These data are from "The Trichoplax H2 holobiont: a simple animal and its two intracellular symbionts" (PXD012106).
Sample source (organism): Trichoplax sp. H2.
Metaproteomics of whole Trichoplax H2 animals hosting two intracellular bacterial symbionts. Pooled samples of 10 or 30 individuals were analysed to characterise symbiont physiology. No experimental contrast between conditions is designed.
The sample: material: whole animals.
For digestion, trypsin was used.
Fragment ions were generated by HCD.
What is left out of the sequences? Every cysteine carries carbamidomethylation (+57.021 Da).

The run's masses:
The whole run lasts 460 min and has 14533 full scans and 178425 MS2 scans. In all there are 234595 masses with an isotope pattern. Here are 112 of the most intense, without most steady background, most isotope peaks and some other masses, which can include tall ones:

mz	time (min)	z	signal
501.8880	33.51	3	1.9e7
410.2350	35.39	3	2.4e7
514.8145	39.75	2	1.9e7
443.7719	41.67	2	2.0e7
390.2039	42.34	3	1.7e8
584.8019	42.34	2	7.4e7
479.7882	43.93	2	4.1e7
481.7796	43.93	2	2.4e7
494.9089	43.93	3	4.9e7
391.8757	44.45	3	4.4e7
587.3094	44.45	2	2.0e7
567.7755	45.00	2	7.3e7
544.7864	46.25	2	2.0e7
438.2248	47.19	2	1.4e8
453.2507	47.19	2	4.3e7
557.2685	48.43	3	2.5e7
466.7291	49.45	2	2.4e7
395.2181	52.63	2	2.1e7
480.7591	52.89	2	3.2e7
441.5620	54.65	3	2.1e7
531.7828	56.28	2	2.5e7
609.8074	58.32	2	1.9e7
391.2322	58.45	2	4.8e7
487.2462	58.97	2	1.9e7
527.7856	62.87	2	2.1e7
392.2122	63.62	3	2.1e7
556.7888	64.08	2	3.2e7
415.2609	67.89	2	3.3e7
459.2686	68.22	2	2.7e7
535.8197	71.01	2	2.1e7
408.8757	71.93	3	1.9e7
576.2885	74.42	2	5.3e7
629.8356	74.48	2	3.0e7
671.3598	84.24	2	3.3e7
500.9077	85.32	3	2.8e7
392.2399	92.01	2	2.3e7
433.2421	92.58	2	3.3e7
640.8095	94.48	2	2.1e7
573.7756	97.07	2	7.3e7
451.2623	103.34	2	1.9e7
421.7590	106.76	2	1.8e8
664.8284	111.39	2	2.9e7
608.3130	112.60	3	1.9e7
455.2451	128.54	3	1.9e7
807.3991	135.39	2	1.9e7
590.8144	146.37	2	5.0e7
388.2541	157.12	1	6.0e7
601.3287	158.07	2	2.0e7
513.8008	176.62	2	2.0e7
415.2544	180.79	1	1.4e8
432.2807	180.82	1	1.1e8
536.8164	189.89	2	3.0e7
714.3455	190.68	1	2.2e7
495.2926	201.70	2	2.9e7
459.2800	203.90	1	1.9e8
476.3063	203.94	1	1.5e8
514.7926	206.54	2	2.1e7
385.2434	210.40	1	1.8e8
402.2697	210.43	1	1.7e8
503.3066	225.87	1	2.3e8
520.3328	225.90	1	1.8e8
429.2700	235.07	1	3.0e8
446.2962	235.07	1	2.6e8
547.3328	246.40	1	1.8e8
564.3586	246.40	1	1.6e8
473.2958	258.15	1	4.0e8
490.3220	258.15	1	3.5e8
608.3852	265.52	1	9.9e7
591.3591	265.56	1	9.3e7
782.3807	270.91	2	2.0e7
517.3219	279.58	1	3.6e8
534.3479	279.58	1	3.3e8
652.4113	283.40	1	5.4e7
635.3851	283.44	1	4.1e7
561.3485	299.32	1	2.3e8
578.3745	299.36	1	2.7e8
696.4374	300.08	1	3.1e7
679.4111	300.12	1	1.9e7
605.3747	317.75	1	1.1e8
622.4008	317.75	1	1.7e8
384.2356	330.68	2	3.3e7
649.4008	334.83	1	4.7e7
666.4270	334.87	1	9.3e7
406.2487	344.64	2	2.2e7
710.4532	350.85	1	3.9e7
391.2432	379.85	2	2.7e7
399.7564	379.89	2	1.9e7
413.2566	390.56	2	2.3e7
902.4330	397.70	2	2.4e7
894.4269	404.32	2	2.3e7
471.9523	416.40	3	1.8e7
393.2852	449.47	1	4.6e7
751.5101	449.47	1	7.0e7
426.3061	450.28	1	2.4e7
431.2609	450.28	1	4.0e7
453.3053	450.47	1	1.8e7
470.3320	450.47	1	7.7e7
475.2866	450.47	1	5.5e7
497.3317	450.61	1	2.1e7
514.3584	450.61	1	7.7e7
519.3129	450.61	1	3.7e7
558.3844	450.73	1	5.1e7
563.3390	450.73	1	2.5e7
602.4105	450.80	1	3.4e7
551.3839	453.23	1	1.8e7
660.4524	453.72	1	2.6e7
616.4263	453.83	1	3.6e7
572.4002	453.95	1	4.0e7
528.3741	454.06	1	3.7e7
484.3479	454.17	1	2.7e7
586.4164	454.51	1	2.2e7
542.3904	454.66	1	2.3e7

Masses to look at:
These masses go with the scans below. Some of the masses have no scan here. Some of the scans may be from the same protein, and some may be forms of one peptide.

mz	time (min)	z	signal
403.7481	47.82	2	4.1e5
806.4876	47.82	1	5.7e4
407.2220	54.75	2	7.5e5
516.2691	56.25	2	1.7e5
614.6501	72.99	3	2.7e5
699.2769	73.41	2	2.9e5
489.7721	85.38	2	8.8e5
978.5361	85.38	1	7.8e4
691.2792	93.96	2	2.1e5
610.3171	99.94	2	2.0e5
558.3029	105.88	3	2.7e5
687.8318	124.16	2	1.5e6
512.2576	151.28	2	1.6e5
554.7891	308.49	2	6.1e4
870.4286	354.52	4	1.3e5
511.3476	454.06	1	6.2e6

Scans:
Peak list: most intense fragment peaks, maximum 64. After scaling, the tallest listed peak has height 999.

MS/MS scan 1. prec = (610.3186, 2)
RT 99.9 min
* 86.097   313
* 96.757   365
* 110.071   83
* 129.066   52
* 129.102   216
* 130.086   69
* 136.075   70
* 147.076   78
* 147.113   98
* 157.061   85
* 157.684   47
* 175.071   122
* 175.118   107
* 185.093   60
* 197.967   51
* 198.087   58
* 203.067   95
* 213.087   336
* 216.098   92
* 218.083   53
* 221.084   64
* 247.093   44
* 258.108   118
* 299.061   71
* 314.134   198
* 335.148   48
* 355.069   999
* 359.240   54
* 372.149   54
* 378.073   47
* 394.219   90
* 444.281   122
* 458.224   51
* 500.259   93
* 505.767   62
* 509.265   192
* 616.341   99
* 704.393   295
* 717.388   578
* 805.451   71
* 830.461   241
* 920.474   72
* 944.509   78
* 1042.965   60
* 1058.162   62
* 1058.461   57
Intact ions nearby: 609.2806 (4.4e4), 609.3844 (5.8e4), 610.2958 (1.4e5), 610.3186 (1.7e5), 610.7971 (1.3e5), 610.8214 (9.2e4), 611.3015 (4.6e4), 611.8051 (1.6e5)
Possible peptides: {"SSTNLTQEIAR": 0.99}
From: peptidylprolyl isomerase (TRIADDRAFT_53397, B3RP42, Trichoplax adhaerens)
Ion assignments:
| m/z | ion |
|---|---|
| 175.118 | y1 |
| 359.240 | y3 |
| 616.341 | y5 |
| 717.388 | y6 |
| 944.509 | y8 |
| 175.071 | b2 |
| 157.061 | b2-H2O |
| 258.108 | b3-H2O |
| 372.149 | b4-H2O |
| 147.076 | a2 |
| 86.097 | imm. L/I |

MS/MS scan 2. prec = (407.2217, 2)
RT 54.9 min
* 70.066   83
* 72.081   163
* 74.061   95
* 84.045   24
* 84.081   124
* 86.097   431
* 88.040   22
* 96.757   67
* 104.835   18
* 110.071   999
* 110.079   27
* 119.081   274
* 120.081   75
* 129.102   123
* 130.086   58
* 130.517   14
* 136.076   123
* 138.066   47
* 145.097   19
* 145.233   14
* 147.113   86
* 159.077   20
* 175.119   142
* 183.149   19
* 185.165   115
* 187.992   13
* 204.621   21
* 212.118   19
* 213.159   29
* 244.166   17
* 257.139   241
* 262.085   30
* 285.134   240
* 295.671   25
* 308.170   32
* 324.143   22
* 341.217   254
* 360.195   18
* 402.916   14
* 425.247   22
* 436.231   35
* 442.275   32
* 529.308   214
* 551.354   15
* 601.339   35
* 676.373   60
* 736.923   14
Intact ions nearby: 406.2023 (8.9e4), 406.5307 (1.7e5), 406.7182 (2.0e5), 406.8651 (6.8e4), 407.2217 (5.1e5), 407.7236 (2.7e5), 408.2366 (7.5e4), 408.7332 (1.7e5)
Possible peptides: {"HFSPGLR": 0.95}
From: N-acetyltransferase domain-containing protein (TRIADDRAFT_61619, B3SBH5, Trichoplax adhaerens)
Ion assignments:
| m/z | ion |
|---|---|
| 175.119 | y1 |
| 442.275 | y4 |
| 529.308 | y5 |
| 676.373 | y6 |
| 285.134 | b2 |
| 425.247 | y4-NH3 |
| 257.139 | a2 |
| 70.066 | imm. P |
| 86.097 | imm. L/I |
| 110.071 | imm. H |
| 120.081 | imm. F |

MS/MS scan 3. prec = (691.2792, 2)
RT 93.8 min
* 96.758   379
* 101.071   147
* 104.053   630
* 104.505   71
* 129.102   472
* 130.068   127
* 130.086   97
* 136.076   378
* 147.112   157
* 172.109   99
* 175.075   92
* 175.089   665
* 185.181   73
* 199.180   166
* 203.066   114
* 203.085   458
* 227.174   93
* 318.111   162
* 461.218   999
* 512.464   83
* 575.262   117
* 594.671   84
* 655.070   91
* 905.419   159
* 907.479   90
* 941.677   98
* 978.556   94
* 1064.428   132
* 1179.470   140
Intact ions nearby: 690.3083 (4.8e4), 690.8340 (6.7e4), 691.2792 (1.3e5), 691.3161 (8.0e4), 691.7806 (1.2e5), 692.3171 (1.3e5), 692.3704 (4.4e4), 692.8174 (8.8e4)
Possible peptides: {"MADSESWNPGCK": 0.90}
From: N-acetyltransferase domain-containing protein (TRIADDRAFT_61619, B3SBH5, Trichoplax adhaerens)
Ion assignments:
| m/z | ion |
|---|---|
| 147.112 | y1 |
| 461.218 | y4 |
| 575.262 | y5 |
| 1179.470 | y10 |
| 203.085 | b2 |
| 318.111 | b3 |
| 129.102 | y1-H2O |
| 130.086 | y1-NH3 |
| 175.089 | a2 |
| 203.066 | int DS |
| 104.053 | imm. M |

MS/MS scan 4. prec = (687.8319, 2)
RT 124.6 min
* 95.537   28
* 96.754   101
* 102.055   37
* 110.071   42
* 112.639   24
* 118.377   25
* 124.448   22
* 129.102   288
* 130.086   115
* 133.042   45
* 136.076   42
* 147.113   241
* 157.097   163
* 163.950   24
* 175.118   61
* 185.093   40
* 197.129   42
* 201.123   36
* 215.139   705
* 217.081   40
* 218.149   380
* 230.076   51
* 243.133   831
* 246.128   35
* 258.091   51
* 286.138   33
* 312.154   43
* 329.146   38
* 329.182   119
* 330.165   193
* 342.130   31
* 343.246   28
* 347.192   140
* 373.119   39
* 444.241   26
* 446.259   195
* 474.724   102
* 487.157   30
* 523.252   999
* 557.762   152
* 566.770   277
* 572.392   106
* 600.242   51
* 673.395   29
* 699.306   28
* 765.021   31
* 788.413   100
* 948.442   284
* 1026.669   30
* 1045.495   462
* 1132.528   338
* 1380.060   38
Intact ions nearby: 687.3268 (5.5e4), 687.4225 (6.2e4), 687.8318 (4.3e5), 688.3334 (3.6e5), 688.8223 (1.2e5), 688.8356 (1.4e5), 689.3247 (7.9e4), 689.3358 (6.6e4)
Possible peptides: {"LESPCDNIVEAK": 0.99}
From: N-acetyltransferase domain-containing protein (TRIADDRAFT_61619, B3SBH5, Trichoplax adhaerens)
Ion assignments:
| m/z | ion |
|---|---|
| 147.113 | y1 |
| 218.149 | y2 |
| 347.192 | y3 |
| 446.259 | y4 |
| 788.413 | y7 |
| 948.442 | y8 |
| 474.724 | y8++ |
| 1045.495 | y9 |
| 523.252 | y9++ |
| 1132.528 | y10 |
| 566.770 | y10++ |
| 243.133 | b2 |
| 330.165 | b3 |
| 129.102 | y1-H2O |
| 130.086 | y1-NH3 |
| 201.123 | y2-NH3 |
| 329.182 | y3-H2O |
| 557.762 | y10-H2O++ |
| 312.154 | b3-H2O |
| 215.139 | a2 |
| 157.097 | int SP-CO |
| 185.093 | int SP |
| 217.081 | int ES |
| 230.076 | int DN |
| 258.091 | int PC |
| 373.119 | int PCD |
| 487.157 | int PCDN |
| 600.242 | int PCDNI |
| 102.055 | imm. E |
| 133.042 | imm. C(cam) |

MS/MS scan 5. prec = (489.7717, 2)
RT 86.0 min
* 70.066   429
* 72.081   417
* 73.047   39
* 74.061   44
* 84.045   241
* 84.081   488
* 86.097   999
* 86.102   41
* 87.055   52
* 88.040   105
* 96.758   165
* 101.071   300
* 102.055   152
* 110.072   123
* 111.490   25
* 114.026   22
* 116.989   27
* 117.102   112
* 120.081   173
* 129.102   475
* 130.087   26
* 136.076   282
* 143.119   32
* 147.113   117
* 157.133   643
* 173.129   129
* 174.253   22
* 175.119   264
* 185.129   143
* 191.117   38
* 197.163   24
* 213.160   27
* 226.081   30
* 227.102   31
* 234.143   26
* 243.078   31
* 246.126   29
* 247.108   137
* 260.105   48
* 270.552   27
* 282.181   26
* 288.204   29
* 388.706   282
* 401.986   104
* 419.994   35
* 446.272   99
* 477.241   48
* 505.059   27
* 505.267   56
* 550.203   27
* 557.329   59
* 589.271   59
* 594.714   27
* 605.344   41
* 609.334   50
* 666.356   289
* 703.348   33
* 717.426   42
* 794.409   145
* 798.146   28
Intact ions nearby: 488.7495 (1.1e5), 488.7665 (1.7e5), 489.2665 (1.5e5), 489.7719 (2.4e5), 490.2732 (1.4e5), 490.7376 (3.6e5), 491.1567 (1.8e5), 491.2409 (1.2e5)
Possible peptides: {"AIQGYGTIR": 0.99}
From: N-acetyltransferase domain-containing protein (TRIADDRAFT_61619, B3SBH5, Trichoplax adhaerens)
Ion assignments:
| m/z | ion |
|---|---|
| 175.119 | y1 |
| 288.204 | y2 |
| 446.272 | y4 |
| 609.334 | y5 |
| 666.356 | y6 |
| 794.409 | y7 |
| 185.129 | b2 |
| 388.706 | y7-H2O++ |
| 157.133 | a2 |
| 74.061 | imm. T |
| 84.045 | imm. Q-NH3 |
| 86.097 | imm. L/I |
| 101.071 | imm. Q |
| 136.076 | imm. Y |

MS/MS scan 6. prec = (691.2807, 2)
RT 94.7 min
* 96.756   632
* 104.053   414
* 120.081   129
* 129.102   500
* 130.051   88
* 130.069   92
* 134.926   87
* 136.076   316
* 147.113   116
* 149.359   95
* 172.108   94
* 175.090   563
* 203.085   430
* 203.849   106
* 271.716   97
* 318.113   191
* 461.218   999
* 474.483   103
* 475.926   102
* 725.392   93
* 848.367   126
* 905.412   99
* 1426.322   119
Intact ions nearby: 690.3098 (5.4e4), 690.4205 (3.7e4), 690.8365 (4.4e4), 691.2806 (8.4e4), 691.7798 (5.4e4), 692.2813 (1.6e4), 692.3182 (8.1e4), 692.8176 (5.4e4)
The same precursor as scan 3. Shared peaks include that scan's b2, b3, y1 and y4.
Possible peptides: {"MADSESWNPGCK": 0.90}
From: N-acetyltransferase domain-containing protein (TRIADDRAFT_61619, B3SBH5, Trichoplax adhaerens)
Ion assignments:
| m/z | ion |
|---|---|
| 147.113 | y1 |
| 461.218 | y4 |
| 848.367 | y7 |
| 203.085 | b2 |
| 318.113 | b3 |
| 129.102 | y1-H2O |
| 175.090 | a2 |
| 104.053 | imm. M |

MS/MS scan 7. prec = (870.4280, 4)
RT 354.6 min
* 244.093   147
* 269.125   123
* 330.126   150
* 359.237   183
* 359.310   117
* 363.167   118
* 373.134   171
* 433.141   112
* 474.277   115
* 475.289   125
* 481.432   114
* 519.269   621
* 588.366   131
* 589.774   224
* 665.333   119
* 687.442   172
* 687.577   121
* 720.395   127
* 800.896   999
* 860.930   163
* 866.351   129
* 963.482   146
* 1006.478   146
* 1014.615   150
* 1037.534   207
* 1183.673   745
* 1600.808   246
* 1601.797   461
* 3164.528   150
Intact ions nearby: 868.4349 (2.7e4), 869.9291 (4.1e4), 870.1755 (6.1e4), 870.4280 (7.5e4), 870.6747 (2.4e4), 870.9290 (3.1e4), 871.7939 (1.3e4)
Possible peptides: no peptide assigned

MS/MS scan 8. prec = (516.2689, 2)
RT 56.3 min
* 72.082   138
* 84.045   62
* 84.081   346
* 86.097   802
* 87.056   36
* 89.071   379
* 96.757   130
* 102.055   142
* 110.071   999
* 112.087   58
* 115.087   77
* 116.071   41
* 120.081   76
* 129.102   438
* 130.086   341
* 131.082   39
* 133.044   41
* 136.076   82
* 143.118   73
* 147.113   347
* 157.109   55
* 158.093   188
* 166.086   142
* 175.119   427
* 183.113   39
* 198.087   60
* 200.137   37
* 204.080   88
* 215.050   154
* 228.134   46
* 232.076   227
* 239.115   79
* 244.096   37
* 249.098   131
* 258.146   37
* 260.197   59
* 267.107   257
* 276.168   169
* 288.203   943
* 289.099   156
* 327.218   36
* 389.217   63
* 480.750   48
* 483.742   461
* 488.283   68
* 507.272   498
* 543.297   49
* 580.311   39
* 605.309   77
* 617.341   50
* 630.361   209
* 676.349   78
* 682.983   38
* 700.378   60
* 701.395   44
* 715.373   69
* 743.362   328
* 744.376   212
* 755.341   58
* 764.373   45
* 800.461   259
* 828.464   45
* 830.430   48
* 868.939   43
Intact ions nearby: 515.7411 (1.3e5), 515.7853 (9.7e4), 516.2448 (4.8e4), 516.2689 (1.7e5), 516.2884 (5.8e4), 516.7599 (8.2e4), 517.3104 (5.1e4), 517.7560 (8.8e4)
Possible peptides: {"ACGILQNQK": 0.99}
From: Frizzled A (A0A0B5CS95, Trichoplax adhaerens)
Ion assignments:
| m/z | ion |
|---|---|
| 147.113 | y1 |
| 389.217 | y3 |
| 630.361 | y5 |
| 800.461 | y7 |
| 480.750 | y8++ |
| 232.076 | b2 |
| 289.099 | b3 |
| 129.102 | y1-H2O |
| 130.086 | y1-NH3 |
| 258.146 | y2-NH3 |
| 204.080 | a2 |
| 507.272 | precursor-H2O++ |
| 84.045 | imm. Q-NH3 |
| 84.081 | imm. K-NH3 |
| 86.097 | imm. L/I |
| 87.056 | imm. N |
| 133.044 | imm. C(cam) |

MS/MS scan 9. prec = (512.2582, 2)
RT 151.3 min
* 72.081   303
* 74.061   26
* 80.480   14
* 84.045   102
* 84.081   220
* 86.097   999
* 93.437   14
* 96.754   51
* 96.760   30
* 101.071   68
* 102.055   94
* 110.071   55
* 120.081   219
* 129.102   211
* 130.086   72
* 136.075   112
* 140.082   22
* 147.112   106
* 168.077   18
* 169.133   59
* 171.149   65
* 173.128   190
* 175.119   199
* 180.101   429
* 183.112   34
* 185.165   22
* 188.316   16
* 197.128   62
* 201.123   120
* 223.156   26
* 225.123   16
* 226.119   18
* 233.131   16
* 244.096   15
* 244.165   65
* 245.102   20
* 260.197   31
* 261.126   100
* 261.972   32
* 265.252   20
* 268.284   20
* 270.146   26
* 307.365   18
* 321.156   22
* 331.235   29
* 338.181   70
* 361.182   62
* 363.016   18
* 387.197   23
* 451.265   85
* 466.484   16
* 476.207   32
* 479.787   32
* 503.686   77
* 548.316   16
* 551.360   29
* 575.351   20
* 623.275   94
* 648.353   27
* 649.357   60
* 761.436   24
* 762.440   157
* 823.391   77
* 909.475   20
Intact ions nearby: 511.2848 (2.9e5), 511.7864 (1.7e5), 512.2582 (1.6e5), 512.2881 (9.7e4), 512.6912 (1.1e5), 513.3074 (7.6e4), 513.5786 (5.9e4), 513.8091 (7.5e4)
Possible peptides: {"LSSLFDADR": 0.99}
From: peptidylprolyl isomerase (TRIADDRAFT_53397, B3RP42, Trichoplax adhaerens)
Ion assignments:
| m/z | ion |
|---|---|
| 175.119 | y1 |
| 361.182 | y3 |
| 476.207 | y4 |
| 623.275 | y5 |
| 823.391 | y7 |
| 201.123 | b2 |
| 183.112 | b2-H2O |
| 270.146 | b3-H2O |
| 173.128 | a2 |
| 86.097 | imm. L/I |
| 120.081 | imm. F |

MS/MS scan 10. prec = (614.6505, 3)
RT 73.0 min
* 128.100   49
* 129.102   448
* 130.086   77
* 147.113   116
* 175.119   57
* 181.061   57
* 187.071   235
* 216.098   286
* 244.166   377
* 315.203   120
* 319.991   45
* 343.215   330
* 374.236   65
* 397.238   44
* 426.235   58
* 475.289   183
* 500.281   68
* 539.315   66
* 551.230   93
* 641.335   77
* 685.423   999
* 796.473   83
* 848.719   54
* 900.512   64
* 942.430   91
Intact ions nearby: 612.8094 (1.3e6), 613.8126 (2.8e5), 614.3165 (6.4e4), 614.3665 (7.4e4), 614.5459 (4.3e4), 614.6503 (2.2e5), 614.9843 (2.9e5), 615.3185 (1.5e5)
Possible peptides: {"KNQQAADGESQPLTNLK": 0.90}
From: peptidylprolyl isomerase (TRIADDRAFT_53397, B3RP42, Trichoplax adhaerens)
Ion assignments:
| m/z | ion |
|---|---|
| 147.113 | y1 |
| 374.236 | y3 |
| 475.289 | y4 |
| 685.423 | y6 |
| 343.215 | y6++ |
| 900.512 | y8 |
| 641.335 | b6 |
| 942.430 | b9 |
| 129.102 | y1-H2O |
| 130.086 | y1-NH3 |
| 187.071 | int AD |
| 216.098 | int SQ |
| 426.235 | int SQPL |
| 539.315 | int PLTNL |

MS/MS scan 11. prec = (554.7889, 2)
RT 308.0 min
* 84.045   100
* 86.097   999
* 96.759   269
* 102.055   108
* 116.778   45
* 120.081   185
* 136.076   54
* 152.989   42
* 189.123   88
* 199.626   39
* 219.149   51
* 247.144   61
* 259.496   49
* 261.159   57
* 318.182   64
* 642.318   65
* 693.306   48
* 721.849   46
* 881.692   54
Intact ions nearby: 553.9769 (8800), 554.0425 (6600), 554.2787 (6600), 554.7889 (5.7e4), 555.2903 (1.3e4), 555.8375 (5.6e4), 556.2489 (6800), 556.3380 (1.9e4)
Possible peptides: {"VFAVTCLELG": 0.90}
From: N-acetyltransferase domain-containing protein (TRIADDRAFT_61619, B3SBH5, Trichoplax adhaerens)
Ion assignments:
| m/z | ion |
|---|---|
| 189.123 | y2 |
| 247.144 | b2 |
| 318.182 | b3 |
| 219.149 | a2 |
| 84.045 | imm. E-H2O |
| 86.097 | imm. L/I |
| 102.055 | imm. E |
| 120.081 | imm. F |

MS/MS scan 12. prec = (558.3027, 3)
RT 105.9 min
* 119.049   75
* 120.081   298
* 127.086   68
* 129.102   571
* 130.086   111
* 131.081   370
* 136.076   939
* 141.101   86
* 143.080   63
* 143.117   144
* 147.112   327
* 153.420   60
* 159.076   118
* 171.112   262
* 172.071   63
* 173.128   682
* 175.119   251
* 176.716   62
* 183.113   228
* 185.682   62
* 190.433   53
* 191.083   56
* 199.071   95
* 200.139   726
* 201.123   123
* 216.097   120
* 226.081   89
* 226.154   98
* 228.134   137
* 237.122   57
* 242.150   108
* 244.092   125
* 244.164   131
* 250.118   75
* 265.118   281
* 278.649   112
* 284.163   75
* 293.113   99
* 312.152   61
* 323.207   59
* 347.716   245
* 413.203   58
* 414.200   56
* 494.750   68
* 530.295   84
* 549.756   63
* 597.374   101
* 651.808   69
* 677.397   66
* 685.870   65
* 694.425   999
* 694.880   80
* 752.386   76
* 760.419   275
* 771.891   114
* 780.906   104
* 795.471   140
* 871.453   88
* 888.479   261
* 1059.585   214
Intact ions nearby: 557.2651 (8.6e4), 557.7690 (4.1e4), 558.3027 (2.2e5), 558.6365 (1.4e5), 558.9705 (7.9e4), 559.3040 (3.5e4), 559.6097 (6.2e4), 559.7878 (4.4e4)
Possible peptides: {"LGNESLTYTPPKQPK": 0.99}
From: peptidylprolyl isomerase (TRIADDRAFT_53397, B3RP42, Trichoplax adhaerens)
Ion assignments:
| m/z | ion |
|---|---|
| 147.112 | y1 |
| 244.164 | y2 |
| 597.374 | y5 |
| 694.425 | y6 |
| 347.716 | y6++ |
| 795.471 | y7 |
| 1059.585 | y9 |
| 530.295 | y9++ |
| 694.880 | y12++ |
| 171.112 | b2 |
| 414.200 | b4 |
| 129.102 | y1-H2O |
| 130.086 | y1-NH3 |
| 226.154 | y2-H2O |
| 242.150 | y4-NH3++ |
| 677.397 | y6-NH3 |
| 685.870 | y12-H2O++ |
| 771.891 | y14-NH3++ |
| 143.117 | a2 |
| 323.207 | int PPK |
| 136.076 | imm. Y |

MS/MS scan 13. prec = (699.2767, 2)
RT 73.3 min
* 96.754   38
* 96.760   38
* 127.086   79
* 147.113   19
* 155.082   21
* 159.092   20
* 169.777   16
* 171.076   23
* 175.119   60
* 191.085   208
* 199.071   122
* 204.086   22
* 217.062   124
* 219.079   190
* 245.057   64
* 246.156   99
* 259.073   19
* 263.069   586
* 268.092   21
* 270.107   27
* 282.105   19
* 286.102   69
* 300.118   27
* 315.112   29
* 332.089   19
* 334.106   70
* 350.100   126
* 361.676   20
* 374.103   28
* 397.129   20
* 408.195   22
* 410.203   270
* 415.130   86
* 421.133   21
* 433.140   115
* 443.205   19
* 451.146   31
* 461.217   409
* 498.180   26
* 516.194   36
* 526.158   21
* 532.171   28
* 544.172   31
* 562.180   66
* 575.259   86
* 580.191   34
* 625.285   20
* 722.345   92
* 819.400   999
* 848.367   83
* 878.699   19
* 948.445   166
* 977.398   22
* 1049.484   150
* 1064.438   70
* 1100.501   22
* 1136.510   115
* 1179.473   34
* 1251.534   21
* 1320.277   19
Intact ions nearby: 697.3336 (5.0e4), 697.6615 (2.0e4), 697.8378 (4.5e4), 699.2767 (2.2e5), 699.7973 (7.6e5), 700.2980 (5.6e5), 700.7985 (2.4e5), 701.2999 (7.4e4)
Against scan 6, the neutral mass is about 15.99 Da heavier. The peaks in common include scan 6's y1, y4 and y7. Moved by the same mass: that scan's b2 to 219.079, b3 to 334.106.
Possible peptides: {"M(ox)ADSESWNPGCK": 0.99}
From: N-acetyltransferase domain-containing protein (TRIADDRAFT_61619, B3SBH5, Trichoplax adhaerens)
Ion assignments:
| m/z | ion |
|---|---|
| 147.113 | y1 |
| 461.217 | y4 |
| 575.259 | y5 |
| 848.367 | y7 |
| 1064.438 | y9 |
| 1179.473 | y10 |
| 219.079 | b2 |
| 334.106 | b3 |
| 421.133 | b4 |
| 443.205 | y4-H2O |
| 155.082 | b2-CH4SO |
| 270.107 | b3-CH4SO |
| 532.171 | b5-H2O |
| 191.085 | a2 |
| 315.112 | int PGC |
| 159.092 | imm. W |
Probable co-eluting peptide: M(ox)DSTEPPYSEAR (2+, m/z 699.80): y1 175.119, y2 246.156, b2 263.069, b3 350.100, b4 451.146, b5 580.191, y6 722.345, y7 819.400, y8 948.445, y9 1049.484

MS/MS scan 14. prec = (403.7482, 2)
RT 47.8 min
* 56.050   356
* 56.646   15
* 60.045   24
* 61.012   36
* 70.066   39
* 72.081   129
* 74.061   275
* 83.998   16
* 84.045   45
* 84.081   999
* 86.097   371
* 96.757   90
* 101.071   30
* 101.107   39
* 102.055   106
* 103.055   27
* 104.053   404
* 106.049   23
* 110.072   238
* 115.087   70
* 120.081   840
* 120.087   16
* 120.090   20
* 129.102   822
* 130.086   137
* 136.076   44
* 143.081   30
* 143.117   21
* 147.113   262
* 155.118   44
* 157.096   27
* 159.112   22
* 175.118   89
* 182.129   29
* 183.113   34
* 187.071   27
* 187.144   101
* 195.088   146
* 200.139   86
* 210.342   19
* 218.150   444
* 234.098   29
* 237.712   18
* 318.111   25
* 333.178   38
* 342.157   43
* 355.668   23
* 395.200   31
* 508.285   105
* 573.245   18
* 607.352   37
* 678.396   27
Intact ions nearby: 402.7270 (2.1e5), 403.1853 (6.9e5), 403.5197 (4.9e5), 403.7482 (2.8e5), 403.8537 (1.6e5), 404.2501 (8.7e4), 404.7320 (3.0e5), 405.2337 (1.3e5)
Possible peptides: {"KAVLGYR": 0.90}
From: N-acetyltransferase domain-containing protein (TRIADDRAFT_61619, B3SBH5, Trichoplax adhaerens)
Ion assignments:
| m/z | ion |
|---|---|
| 175.118 | y1 |
| 395.200 | y3 |
| 508.285 | y4 |
| 607.352 | y5 |
| 678.396 | y6 |
| 200.139 | b2 |
| 182.129 | b2-H2O |
| 183.113 | b2-NH3 |
| 101.107 | a1 |
| 72.081 | imm. V |
| 84.081 | imm. K-NH3 |
| 86.097 | imm. L/I |
| 136.076 | imm. Y |

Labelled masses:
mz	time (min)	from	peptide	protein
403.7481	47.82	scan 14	KAVLGYR	N-acetyltransferase domain-containing protein (B3SBH5)
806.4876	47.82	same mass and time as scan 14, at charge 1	KAVLGYR	N-acetyltransferase domain-containing protein (B3SBH5)
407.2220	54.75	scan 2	HFSPGLR	N-acetyltransferase domain-containing protein (B3SBH5)
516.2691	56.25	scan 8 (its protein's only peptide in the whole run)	ACGILQNQK	Frizzled A (A0A0B5CS95) (rests on one peptide)
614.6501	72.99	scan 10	KNQQAADGESQPLTNLK	peptidylprolyl isomerase (B3RP42)
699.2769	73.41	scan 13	M(ox)ADSESWNPGCK	N-acetyltransferase domain-containing protein (B3SBH5)
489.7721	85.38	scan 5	AIQGYGTIR	N-acetyltransferase domain-containing protein (B3SBH5)
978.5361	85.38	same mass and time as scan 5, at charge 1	AIQGYGTIR	N-acetyltransferase domain-containing protein (B3SBH5)
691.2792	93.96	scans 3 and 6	MADSESWNPGCK	N-acetyltransferase domain-containing protein (B3SBH5)
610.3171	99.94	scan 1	SSTNLTQEIAR	peptidylprolyl isomerase (B3RP42)
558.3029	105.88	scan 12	LGNESLTYTPPKQPK	peptidylprolyl isomerase (B3RP42)
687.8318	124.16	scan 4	LESPCDNIVEAK	N-acetyltransferase domain-containing protein (B3SBH5)
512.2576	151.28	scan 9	LSSLFDADR	peptidylprolyl isomerase (B3RP42)
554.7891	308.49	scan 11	VFAVTCLELG	N-acetyltransferase domain-containing protein (B3SBH5)
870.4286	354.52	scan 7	unassigned	-
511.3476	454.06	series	likely an ethoxylated polymer, in a series with steps of C2H4O	-

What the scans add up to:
- Scans 1, 9, 10 and 12: 4 peptides of peptidylprolyl isomerase (TRIADDRAFT_53397, B3RP42, Trichoplax adhaerens). These scans cover residues 26-34, 39-70 and 738-748 of its 1075 residues.
- Scans 2, 3, 4, 5, 6, 11, 13 and 14: 6 peptides of N-acetyltransferase domain-containing protein (TRIADDRAFT_61619, B3SBH5, Trichoplax adhaerens). These scans cover residues 1-12, 114-125, 138-144, 168-183 and 253-262 of its 262 residues.